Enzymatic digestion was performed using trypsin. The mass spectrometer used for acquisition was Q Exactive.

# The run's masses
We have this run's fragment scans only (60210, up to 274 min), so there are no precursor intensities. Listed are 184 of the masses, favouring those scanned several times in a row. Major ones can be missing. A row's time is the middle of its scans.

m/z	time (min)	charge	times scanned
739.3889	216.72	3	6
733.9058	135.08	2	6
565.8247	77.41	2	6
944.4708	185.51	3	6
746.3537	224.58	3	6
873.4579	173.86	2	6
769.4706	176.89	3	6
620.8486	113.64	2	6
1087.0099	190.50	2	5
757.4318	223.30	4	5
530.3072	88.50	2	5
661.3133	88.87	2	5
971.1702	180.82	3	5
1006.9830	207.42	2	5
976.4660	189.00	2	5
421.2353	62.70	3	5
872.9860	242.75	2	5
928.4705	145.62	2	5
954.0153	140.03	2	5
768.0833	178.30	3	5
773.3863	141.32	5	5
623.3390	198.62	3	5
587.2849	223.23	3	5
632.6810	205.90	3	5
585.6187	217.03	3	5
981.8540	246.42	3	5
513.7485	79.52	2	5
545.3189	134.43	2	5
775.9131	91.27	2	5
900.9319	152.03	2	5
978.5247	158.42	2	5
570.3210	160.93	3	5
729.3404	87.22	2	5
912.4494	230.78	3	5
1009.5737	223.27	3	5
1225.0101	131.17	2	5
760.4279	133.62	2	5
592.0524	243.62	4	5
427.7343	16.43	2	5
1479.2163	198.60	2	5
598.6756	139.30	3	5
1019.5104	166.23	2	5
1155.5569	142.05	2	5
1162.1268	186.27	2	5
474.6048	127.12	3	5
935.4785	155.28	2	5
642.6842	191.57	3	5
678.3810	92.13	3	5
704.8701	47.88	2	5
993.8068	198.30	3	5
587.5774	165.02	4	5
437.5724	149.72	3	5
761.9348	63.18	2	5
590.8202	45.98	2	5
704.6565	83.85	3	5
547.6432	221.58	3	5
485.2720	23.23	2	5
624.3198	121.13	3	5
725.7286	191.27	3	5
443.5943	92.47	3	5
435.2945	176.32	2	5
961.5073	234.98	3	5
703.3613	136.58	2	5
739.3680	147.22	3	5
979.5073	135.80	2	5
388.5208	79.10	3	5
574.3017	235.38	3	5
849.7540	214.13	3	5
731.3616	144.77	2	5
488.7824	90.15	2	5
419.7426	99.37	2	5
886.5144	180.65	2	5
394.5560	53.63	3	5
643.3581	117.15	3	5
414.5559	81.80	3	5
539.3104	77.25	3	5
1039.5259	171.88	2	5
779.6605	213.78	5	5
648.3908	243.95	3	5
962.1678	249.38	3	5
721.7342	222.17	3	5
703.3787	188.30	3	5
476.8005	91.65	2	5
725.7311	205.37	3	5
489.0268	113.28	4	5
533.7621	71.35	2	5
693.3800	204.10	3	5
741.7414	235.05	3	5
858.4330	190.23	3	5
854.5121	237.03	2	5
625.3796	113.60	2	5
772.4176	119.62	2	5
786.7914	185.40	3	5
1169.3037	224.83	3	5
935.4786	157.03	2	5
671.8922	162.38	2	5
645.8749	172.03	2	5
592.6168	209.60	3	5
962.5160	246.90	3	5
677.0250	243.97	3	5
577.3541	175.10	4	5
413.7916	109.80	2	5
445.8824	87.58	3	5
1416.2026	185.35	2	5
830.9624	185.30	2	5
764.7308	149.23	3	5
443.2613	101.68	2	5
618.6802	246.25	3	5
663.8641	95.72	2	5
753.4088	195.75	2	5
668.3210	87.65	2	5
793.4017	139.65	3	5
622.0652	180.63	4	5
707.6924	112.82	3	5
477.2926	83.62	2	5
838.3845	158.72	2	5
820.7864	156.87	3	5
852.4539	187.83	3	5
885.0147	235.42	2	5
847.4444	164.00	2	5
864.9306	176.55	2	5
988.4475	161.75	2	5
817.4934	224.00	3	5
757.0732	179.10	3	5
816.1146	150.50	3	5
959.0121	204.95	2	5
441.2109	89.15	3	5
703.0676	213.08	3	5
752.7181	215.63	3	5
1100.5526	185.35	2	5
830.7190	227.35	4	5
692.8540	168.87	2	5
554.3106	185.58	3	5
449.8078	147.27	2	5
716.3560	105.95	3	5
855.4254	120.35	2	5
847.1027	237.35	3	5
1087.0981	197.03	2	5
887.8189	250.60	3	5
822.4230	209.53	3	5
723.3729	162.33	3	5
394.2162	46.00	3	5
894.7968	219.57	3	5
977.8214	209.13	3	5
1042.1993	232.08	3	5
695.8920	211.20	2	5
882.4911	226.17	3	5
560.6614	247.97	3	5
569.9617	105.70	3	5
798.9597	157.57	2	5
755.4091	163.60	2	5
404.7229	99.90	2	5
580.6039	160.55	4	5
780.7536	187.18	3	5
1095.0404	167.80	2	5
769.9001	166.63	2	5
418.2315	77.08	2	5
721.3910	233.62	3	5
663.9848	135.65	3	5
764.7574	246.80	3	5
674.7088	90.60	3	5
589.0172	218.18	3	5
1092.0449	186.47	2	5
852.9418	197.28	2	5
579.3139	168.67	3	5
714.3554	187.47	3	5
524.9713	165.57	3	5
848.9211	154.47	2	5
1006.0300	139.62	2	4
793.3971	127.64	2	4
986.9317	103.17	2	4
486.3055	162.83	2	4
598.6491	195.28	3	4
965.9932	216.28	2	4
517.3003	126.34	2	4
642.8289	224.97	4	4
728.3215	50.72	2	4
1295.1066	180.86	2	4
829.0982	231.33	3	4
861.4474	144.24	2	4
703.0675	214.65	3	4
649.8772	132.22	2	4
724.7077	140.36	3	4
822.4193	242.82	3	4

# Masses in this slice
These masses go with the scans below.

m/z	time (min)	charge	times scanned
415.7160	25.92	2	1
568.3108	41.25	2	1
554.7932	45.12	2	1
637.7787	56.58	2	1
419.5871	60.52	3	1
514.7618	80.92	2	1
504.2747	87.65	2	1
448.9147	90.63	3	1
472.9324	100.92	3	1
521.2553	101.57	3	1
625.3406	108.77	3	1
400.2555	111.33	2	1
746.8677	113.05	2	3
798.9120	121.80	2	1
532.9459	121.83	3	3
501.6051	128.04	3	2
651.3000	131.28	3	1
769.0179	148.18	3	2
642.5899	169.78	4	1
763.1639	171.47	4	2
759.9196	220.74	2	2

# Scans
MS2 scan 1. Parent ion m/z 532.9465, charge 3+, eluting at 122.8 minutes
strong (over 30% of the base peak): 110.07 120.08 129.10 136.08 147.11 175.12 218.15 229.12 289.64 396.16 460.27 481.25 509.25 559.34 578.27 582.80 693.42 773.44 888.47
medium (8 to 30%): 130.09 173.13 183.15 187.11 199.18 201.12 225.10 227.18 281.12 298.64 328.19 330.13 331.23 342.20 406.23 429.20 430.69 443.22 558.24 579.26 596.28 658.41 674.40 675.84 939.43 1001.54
Assigned peaks: 147.11 y1, 218.15 y2, 331.23 y3, 460.27 y4, 559.34 y5, 658.41 y6, 773.44 y7, 888.47 y8, 1001.54 y9, 225.10 b2, 396.16 b4, 509.25 b5, 596.28 b6, 298.64 b6^2, 939.43 b9, 129.10 y1-18, 130.09 y1-17, 201.12 y2-17, 578.27 b6-18, 289.64 b6-18^2, 481.25 a5, 229.12 internal LD, 328.19 internal VVE, 330.13 internal DDV, 342.20 internal VEI, 429.20 internal DDVV, 110.07 immonium H
Putative IDs:
1. HSGNISLDDVVEIAK - 0.99

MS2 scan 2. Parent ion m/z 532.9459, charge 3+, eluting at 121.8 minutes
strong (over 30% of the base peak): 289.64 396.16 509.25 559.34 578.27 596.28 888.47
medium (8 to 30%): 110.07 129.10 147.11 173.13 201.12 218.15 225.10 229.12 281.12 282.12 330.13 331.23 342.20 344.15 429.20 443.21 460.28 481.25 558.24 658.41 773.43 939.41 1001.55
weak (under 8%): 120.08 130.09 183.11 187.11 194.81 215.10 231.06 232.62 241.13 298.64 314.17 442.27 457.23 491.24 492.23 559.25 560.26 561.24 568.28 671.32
Same precursor as scan 1. Recurring here: scan 1's y2, y3, y4, y5, y6, y7, y8 and y9.
Assigned peaks: 147.11 y1, 218.15 y2, 331.23 y3, 460.28 y4, 559.34 y5, 658.41 y6, 773.43 y7, 888.47 y8, 1001.55 y9, 225.10 b2, 282.12 b3, 396.16 b4, 509.25 b5, 596.28 b6, 298.64 b6^2, 939.41 b9, 129.10 y1-18, 130.09 y1-17, 201.12 y2-17, 442.27 y4-18, 491.24 b5-18, 578.27 b6-18, 289.64 b6-18^2, 481.25 a5, 568.28 a6, 187.11 internal DV-28, 215.10 internal DV, 229.12 internal LD, 231.06 internal DD, 314.17 internal DVV, 330.13 internal DDV, 342.20 internal VEI, 344.15 internal LDD, 429.20 internal DDVV, 443.21 internal LDDV, 110.07 immonium H
Putative IDs:
1. HSGNISLDDVVEIAK - 0.99

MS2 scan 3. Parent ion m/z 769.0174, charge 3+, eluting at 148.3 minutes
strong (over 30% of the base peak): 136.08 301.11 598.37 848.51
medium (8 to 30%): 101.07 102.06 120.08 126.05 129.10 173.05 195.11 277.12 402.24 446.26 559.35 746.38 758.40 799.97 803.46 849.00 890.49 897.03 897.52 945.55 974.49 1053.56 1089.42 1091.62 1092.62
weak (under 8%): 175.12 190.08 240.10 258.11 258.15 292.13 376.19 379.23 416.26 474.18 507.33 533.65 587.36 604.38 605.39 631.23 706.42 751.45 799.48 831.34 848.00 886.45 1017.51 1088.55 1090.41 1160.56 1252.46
Assigned peaks: 446.26 y4, 559.35 y5, 706.42 y6, 803.46 y7, 402.24 y7^2, 890.49 y8, 1053.56 y9, 474.18 b4, 831.34 b7, 1089.42 b9, 1252.46 b10, 129.10 y1-18, 258.15 y2-18, 102.06 immonium E, 120.08 immonium F, 136.08 immonium Y
Putative IDs:
1. KDDDLDEEEYYSPFLGIEK - 0.99

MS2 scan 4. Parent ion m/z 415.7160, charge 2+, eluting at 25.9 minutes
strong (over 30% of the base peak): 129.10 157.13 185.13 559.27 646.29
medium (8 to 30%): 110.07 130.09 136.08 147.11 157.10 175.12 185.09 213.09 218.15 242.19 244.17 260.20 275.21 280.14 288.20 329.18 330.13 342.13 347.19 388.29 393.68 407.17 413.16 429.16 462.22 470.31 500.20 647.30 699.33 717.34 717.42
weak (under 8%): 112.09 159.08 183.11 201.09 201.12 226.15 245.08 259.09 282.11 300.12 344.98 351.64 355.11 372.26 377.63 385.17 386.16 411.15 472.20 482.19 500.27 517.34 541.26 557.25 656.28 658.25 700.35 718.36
Assigned peaks: 147.11 y1, 218.15 y2, 347.19 y3, 462.22 y4, 559.27 y5, 280.14 y5^2, 717.34 y7, 185.13 b2, 129.10 y1-18, 130.09 y1-17, 201.12 y2-17, 329.18 y3-18, 541.26 y5-18, 699.33 y7-18, 157.13 a2, 244.17 a3, 157.10 internal SP-28, 159.08 internal AS, 185.09 internal SP, 201.09 internal EA, 213.09 internal PD, 245.08 internal DE, 282.11 internal SPD-18, 300.12 internal SPD, 342.13 internal PDE, 429.16 internal SPDE
Putative IDs:
1. LASPDEAK - 0.99

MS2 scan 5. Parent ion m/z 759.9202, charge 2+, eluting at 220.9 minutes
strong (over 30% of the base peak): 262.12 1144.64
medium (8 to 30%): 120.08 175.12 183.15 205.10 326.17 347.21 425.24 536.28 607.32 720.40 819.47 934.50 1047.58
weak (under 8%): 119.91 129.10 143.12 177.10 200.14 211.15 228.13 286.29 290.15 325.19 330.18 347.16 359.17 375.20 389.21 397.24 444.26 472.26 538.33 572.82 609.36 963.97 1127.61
Assigned peaks: 175.12 y1, 290.15 y2, 389.21 y3, 536.28 y4, 607.32 y5, 720.40 y6, 819.47 y7, 934.50 y8, 1047.58 y9, 1144.64 y10, 572.82 y10^2, 205.10 b2, 262.12 b3, 375.20 b4, 472.26 b5, 1127.61 y10-17, 177.10 a2, 347.21 a4, 444.26 a5, 183.15 internal LP-28, 211.15 internal LP, 228.13 internal GGL, 326.17 internal PLD, 425.24 internal PLDV, 538.33 internal PLDVL, 609.36 internal PLDVLA, 120.08 immonium F
Putative IDs:
1. FGGLPLDVLAFVDR - 0.99

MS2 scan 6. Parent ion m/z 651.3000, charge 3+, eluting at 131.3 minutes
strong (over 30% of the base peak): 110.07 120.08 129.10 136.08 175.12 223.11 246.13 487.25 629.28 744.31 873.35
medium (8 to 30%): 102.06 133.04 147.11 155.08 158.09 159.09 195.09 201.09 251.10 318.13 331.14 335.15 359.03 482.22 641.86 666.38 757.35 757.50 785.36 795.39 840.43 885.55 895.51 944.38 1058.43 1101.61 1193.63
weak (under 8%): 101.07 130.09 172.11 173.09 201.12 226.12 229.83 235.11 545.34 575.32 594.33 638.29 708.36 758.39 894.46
Assigned peaks: 175.12 y1, 335.15 y2, 482.22 y3, 629.28 y4, 744.31 y5, 873.35 y6, 944.38 y7, 1058.43 y8, 251.10 b2, 708.36 b6, 795.39 b7, 894.46 b8, 158.09 y1-17, 318.13 y2-17, 575.32 b5-18, 223.11 a2, 173.09 internal AE-28, 201.09 internal AE, 102.06 immonium E, 120.08 immonium F, 133.04 immonium C(cam), 136.08 immonium Y
Putative IDs:
1. SYTKLDSVNAEDFFC[+57.0215]R - 0.99

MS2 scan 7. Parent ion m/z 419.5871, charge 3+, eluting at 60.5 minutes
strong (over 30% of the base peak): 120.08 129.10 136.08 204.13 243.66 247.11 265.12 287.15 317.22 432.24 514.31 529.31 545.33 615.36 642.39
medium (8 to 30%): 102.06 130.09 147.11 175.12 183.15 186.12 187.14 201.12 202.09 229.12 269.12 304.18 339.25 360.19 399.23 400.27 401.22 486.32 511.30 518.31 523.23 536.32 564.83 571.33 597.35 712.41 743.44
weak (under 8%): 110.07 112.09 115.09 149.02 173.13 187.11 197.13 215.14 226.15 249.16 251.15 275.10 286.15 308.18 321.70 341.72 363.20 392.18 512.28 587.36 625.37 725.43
Assigned peaks: 147.11 y1, 400.27 y3, 529.31 y4, 642.39 y5, 321.70 y5^2, 743.44 y6, 304.18 b2, 514.31 b4, 615.36 b5, 308.18 b5^2, 129.10 y1-18, 130.09 y1-17, 226.15 y2-18, 511.30 y4-18, 512.28 y4-17, 625.37 y5-17, 725.43 y6-18, 287.15 b2-17, 597.35 b5-18, 486.32 a4, 587.36 a5, 399.23 internal LER, 102.06 immonium E, 112.09 immonium R-17, 120.08 immonium F
Putative IDs:
1. FRPITLERPK - 0.99

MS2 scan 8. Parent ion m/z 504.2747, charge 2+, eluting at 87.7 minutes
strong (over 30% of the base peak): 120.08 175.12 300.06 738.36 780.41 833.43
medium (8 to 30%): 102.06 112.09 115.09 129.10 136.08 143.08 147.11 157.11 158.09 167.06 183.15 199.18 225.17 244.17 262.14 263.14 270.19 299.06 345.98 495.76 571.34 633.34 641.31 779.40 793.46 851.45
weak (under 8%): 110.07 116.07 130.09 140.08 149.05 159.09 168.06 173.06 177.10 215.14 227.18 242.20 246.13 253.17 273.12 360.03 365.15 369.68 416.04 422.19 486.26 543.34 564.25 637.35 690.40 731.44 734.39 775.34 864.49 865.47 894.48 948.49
Assigned peaks: 175.12 y1, 641.31 y5, 738.36 y6, 369.68 y6^2, 851.45 y7, 270.19 b2, 571.34 b5, 833.43 b7, 157.11 y1-18, 158.09 y1-17, 273.12 y2-17, 253.17 b2-17, 242.20 a2, 543.34 a5, 495.76 precursor-17^2, 564.25 internal PGFFD, 112.09 immonium R-17, 120.08 immonium F
Putative IDs:
1. RLPGFFDR - 0.95

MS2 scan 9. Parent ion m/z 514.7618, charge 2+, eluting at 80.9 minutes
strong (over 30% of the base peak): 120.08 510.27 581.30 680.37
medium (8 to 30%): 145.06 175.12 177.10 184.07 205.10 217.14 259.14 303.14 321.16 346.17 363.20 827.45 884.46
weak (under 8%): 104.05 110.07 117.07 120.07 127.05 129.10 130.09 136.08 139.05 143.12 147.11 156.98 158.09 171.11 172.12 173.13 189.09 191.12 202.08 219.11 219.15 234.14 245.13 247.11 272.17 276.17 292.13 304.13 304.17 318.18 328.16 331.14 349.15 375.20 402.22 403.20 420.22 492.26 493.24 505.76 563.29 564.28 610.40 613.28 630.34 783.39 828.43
Assigned peaks: 175.12 y1, 276.17 y2, 363.20 y3, 510.27 y4, 581.30 y5, 680.37 y6, 827.45 y7, 884.46 y8, 145.06 b2, 202.08 b3, 349.15 b4, 158.09 y1-17, 259.14 y2-17, 346.17 y3-17, 492.26 y4-18, 493.24 y4-17, 563.29 y5-18, 564.28 y5-17, 127.05 b2-18, 184.07 b3-18, 331.14 b4-18, 117.07 a2, 321.16 a4, 505.76 precursor-18^2, 143.12 internal VA-28, 171.11 internal VA, 177.10 internal GF-28, 189.09 internal ST, 191.12 internal AF-28, 205.10 internal GF, 219.11 internal AF, 292.13 internal SGF, 304.17 internal GFV, 318.18 internal FVA, 375.20 internal GFVA, 120.08 immonium F
Putative IDs:
1. GSGFVAFSTR - 0.99

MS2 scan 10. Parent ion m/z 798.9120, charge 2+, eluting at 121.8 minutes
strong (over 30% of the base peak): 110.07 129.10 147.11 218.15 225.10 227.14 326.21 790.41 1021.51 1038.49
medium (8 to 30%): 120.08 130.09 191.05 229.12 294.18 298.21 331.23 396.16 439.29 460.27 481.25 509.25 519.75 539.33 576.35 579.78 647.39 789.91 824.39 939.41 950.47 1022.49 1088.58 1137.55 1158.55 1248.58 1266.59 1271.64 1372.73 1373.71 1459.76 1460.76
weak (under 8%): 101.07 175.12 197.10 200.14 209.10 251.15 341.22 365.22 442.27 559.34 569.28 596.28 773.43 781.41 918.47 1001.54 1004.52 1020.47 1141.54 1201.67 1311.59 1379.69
The same neutral mass as scan 2, at another charge and at about the same time. The peaks in common include scan 2's b9, y1, y2, y3, y4, y5, y7 and y9.
Assigned peaks: 147.11 y1, 218.15 y2, 331.23 y3, 460.27 y4, 559.34 y5, 773.43 y7, 1001.54 y9, 1088.58 y10, 1201.67 y11, 1372.73 y13, 1459.76 y14, 225.10 b2, 396.16 b4, 509.25 b5, 596.28 b6, 824.39 b8, 939.41 b9, 1038.49 b10, 519.75 b10^2, 1137.55 b11, 569.28 b11^2, 1266.59 b12, 1379.69 b13, 129.10 y1-18, 130.09 y1-17, 200.14 y2-18, 1020.47 b10-18, 1248.58 b12-18, 197.10 a2, 481.25 a5, 789.91 precursor-18^2, 790.41 precursor-17^2, 229.12 internal LD, 110.07 immonium H, 1460.76 y14 M+1
Putative IDs:
1. HSGNISLDDVVEIAK - 0.99

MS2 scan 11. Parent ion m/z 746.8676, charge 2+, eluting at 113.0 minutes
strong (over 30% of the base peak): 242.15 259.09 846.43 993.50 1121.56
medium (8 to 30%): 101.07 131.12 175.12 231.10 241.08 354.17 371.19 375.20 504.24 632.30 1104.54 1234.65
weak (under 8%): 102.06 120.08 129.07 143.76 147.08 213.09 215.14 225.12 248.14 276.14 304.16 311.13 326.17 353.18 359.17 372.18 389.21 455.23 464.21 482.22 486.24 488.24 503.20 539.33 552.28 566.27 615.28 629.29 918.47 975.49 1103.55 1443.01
Assigned peaks: 175.12 y1, 304.16 y2, 375.20 y3, 504.24 y4, 632.30 y5, 846.43 y7, 993.50 y8, 1121.56 y9, 1234.65 y10, 259.09 b2, 372.18 b3, 615.28 y5-17, 975.49 y8-18, 488.24 y8-18^2, 1103.55 y9-18, 1104.54 y9-17, 552.28 y9-18^2, 241.08 b2-18, 354.17 b3-18, 482.22 b4-18, 629.29 b5-18, 102.06 a1, 231.10 a2, 215.14 internal TL, 242.15 internal LQ, 248.14 internal QF-28, 276.14 internal QF, 353.18 internal ELQ-18, 371.19 internal ELQ, 101.07 immonium Q, 120.08 immonium F
Putative IDs:
1. EELQFTLQEAER - 0.99

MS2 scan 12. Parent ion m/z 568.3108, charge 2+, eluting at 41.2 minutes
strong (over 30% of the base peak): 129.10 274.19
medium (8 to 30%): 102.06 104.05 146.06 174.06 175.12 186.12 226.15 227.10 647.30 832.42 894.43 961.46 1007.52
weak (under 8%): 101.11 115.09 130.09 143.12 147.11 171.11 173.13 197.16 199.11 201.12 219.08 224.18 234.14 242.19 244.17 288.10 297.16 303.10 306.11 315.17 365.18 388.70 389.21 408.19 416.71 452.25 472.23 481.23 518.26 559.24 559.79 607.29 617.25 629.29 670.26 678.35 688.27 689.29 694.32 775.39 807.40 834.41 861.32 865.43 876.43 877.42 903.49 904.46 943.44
Assigned peaks: 147.11 y1, 234.14 y2, 365.18 y3, 607.29 y5, 694.32 y6, 807.40 y7, 894.43 y8, 1007.52 y9, 242.19 b2, 129.10 y1-18, 130.09 y1-17, 876.43 y8-18, 877.42 y8-17, 224.18 b2-18, 101.11 a1, 559.79 precursor-17^2, 104.05 immonium M
Putative IDs:
1. KLSLSNQMSK - 0.99

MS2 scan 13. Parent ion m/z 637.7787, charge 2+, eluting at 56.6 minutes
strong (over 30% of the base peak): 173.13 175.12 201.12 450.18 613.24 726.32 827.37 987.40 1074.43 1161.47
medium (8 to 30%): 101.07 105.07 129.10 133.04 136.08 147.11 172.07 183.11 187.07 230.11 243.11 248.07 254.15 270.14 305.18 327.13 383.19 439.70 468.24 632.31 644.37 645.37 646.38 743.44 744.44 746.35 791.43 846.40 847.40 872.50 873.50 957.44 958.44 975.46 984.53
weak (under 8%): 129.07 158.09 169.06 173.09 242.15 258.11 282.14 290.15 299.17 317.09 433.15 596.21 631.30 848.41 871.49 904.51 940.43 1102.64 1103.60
Assigned peaks: 175.12 y1, 290.15 y2, 450.18 y3, 613.24 y4, 726.32 y5, 827.37 y6, 987.40 y7, 1074.43 y8, 1161.47 y9, 201.12 b2, 158.09 y1-17, 433.15 y3-17, 596.21 y4-17, 183.11 b2-18, 270.14 b3-18, 173.13 a2, 248.07 internal SC[+57.0215], 133.04 immonium C(cam), 136.08 immonium Y
Putative IDs:
1. ISSC[+57.0215]TLYC[+57.0215]DR - 0.99

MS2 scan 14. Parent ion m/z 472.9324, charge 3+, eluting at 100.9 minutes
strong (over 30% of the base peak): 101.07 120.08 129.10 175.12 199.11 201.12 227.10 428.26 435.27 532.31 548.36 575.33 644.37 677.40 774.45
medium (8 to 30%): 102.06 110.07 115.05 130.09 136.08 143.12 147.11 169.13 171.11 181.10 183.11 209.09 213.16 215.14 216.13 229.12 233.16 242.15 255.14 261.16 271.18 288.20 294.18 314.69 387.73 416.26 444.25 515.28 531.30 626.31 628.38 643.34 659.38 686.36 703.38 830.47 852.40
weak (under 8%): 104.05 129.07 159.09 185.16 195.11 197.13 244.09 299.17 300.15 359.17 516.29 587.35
Assigned peaks: 175.12 y1, 288.20 y2, 435.27 y3, 548.36 y4, 677.40 y5, 774.45 y6, 387.73 y6^2, 216.13 b2, 444.25 b4, 515.28 b5, 643.34 b6, 271.18 y2-17, 659.38 y5-18, 199.11 b2-17, 626.31 b6-17, 852.40 b8-17, 201.12 internal LD-28, 209.09 internal PE-18, 227.10 internal PE, 229.12 internal LD, 300.15 internal LDA, 101.07 immonium Q, 102.06 immonium E, 120.08 immonium F
Putative IDs:
1. SKLDAQPELFIR - 0.99

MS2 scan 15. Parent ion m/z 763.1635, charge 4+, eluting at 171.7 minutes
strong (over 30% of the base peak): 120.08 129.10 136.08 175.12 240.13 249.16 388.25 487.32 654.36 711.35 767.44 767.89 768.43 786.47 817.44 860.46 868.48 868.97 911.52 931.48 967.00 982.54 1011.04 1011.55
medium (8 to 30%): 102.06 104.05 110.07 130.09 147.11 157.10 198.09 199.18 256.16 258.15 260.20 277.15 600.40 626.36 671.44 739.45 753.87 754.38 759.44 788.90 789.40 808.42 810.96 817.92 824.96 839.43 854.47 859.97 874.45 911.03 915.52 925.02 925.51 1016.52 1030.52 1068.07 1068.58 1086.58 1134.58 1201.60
Assigned peaks: 147.11 y1, 260.20 y2, 388.25 y4, 487.32 y5, 600.40 y6, 671.44 y7, 786.47 y8, 915.52 y9, 1086.58 y11, 1201.60 y12, 654.36 b6, 767.44 b7, 759.44 b14^2, 824.96 b15^2, 868.48 b16^2, 925.02 b17^2, 982.54 b18^2, 1011.04 b19^2, 1068.07 b20^2, 129.10 y1-18, 130.09 y1-17, 1011.55 y10-18, 1068.58 y11-18, 175.12 b3-18^2, 240.13 b4-17^2, 859.97 b16-17^2, 157.10 internal VG, 102.06 immonium E, 104.05 immonium M, 925.51 b17^2 M+1
Putative IDs:
1. RPIESALPSISRPIMSLDGNEDAIVGALK - 0.99

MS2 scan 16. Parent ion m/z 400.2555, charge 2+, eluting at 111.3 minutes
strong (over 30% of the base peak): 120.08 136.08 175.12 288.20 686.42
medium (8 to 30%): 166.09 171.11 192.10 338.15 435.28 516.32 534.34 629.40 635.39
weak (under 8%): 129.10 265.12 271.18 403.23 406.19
Assigned peaks: 175.12 y1, 288.20 y2, 403.23 y3, 516.32 y4, 629.40 y5, 686.42 y6, 171.11 b2, 271.18 y2-17
Putative IDs:
1. IGILDIR - 0.30
2. LGIIDLR - 0.30
3. IGLLDLR - 0.30
Leucine and isoleucine cannot be told apart here.

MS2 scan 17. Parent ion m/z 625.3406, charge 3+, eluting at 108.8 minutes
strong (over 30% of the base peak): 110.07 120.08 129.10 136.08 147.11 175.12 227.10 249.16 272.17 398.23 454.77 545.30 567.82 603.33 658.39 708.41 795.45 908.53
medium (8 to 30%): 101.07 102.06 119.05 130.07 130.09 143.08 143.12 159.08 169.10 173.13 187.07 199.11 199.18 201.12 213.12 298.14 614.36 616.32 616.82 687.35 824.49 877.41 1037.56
Assigned peaks: no ion series assigned
Putative IDs: no peptide assigned

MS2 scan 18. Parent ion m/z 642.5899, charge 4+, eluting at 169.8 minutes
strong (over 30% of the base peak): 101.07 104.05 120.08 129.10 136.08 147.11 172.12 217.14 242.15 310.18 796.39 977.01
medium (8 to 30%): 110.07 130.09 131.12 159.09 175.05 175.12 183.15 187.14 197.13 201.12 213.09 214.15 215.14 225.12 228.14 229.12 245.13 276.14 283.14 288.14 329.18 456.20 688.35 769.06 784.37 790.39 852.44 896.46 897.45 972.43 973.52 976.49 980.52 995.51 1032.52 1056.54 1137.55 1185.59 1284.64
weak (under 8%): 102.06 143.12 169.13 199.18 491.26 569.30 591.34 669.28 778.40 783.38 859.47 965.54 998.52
Assigned peaks: 147.11 y1, 310.18 y2, 796.39 y6, 1056.54 y8, 1284.64 y10, 245.13 b2, 129.10 y1-18, 130.09 y1-17, 217.14 a2, 201.12 internal DI-28, 213.09 internal PD, 214.15 internal LQ-28, 229.12 internal DI, 242.15 internal LQ, 569.30 internal PDKDI, 101.07 immonium Q, 102.06 immonium E, 104.05 immonium M, 120.08 immonium F, 136.08 immonium Y
Putative IDs:
1. MLQIQPDKDIVVEFIKNEDYK as its M+2 isotope - 0.90

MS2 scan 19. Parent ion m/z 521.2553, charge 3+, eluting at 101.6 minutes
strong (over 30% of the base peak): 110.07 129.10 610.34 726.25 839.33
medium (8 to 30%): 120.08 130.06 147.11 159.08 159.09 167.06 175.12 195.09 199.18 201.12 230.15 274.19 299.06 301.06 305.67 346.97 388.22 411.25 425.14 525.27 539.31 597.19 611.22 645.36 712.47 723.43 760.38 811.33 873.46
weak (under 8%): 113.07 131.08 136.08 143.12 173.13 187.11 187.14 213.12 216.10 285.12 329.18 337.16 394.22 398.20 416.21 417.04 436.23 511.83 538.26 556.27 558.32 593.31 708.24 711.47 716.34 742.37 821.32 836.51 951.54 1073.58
Assigned peaks: 175.12 y1, 274.19 y2, 411.25 y3, 539.31 y4, 610.34 y5, 305.67 y5^2, 723.43 y6, 836.51 y7, 951.54 y8, 195.09 b2, 425.14 b4, 611.22 b5, 726.25 b6, 839.33 b7, 394.22 y3-17, 593.31 y5-17, 708.24 b6-18, 821.32 b7-18, 811.33 a7, 337.16 internal AQH, 436.23 internal AQHV, 110.07 immonium H, 159.09 immonium W
Putative IDs:
1. HGDDWDLIAQHVR - 0.99

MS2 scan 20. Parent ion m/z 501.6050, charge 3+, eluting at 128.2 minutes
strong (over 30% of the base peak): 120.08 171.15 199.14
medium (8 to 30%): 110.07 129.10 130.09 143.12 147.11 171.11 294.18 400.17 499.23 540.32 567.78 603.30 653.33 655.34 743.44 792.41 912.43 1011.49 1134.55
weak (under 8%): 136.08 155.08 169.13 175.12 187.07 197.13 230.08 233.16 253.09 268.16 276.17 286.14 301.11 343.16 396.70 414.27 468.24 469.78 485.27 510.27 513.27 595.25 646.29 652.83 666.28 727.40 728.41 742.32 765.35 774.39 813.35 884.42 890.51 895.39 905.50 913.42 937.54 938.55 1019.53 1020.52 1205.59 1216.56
Assigned peaks: no ion series assigned
Putative IDs: not identified

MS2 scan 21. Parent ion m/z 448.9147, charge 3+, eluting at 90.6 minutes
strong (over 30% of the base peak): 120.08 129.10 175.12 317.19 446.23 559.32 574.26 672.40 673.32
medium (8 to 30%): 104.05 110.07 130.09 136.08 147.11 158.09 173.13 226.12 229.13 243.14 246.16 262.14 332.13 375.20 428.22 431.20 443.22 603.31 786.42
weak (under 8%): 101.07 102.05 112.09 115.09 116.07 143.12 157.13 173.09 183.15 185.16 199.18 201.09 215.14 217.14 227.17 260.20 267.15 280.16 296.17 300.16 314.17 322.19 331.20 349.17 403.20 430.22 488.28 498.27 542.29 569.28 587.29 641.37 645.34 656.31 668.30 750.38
Assigned peaks: 175.12 y1, 246.16 y2, 317.19 y3, 446.23 y4, 559.32 y5, 280.16 y5^2, 672.40 y6, 243.14 b2, 443.22 b4, 574.26 b5, 786.42 b7, 158.09 y1-17, 229.13 y2-17, 300.16 y3-17, 542.29 y5-17, 226.12 b2-17, 296.17 b3-18, 656.31 b6-17, 173.09 internal AE-28, 199.18 internal IL-28, 201.09 internal AE, 227.17 internal IL, 332.13 internal AEM, 431.20 internal AEMV, 102.05 immonium E, 104.05 immonium M, 112.09 immonium R-17
Putative IDs:
1. NKAEMVILEAAR - 0.99

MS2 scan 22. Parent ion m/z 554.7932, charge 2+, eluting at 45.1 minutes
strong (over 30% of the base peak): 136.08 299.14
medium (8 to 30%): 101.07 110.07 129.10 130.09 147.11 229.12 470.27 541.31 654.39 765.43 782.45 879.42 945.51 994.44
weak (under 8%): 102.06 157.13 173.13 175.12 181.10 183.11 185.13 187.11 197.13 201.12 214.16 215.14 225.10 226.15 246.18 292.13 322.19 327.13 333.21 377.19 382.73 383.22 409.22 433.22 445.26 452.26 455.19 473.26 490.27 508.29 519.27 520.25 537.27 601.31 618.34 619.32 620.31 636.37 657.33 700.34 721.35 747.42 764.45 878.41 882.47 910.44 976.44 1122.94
Assigned peaks: 147.11 y1, 246.18 y2, 333.21 y3, 470.27 y4, 541.31 y5, 654.39 y6, 782.45 y7, 945.51 y8, 473.26 y8^2, 327.13 b2, 455.19 b3, 129.10 y1-18, 130.09 y1-17, 452.26 y4-18, 765.43 y7-17, 382.73 y7-18^2, 383.22 y7-17^2, 299.14 a2, 157.13 internal LA-28, 185.13 internal LA, 187.11 internal SV, 225.10 internal HS, 292.13 internal YQ, 322.19 internal LAH, 409.22 internal LAHS, 101.07 immonium Q, 110.07 immonium H, 136.08 immonium Y
Putative IDs:
1. YYQLAHSVK - 0.99

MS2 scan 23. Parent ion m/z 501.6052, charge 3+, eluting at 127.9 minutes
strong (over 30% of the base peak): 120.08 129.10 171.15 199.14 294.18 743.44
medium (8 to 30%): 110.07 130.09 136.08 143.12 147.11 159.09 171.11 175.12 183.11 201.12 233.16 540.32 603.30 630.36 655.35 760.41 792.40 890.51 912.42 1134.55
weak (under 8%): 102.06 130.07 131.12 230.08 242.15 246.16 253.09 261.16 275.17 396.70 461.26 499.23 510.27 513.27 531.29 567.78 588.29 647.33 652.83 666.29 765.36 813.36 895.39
Assigned peaks: no ion series assigned
Putative IDs: unknown

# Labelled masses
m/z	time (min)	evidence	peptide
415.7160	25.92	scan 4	LASPDEAK
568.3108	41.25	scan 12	KLSLSNQMSK
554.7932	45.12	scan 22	YYQLAHSVK
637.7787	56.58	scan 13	ISSC[+57.0215]TLYC[+57.0215]DR
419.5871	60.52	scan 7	FRPITLERPK
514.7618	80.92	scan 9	GSGFVAFSTR
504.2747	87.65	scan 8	RLPGFFDR
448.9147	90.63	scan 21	NKAEMVILEAAR
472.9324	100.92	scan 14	SKLDAQPELFIR
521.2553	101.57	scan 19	HGDDWDLIAQHVR
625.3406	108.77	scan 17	unknown
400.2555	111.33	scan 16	IGILDIR (I or L uncertain)
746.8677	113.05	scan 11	EELQFTLQEAER
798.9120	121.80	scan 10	HSGNISLDDVVEIAK
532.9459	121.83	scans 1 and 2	HSGNISLDDVVEIAK
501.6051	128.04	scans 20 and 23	unknown
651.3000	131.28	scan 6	SYTKLDSVNAEDFFC[+57.0215]R
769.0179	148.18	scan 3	KDDDLDEEEYYSPFLGIEK
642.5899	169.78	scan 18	MLQIQPDKDIVVEFIKNEDYK as its M+2 isotope
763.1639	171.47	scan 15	RPIESALPSISRPIMSLDGNEDAIVGALK
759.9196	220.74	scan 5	FGGLPLDVLAFVDR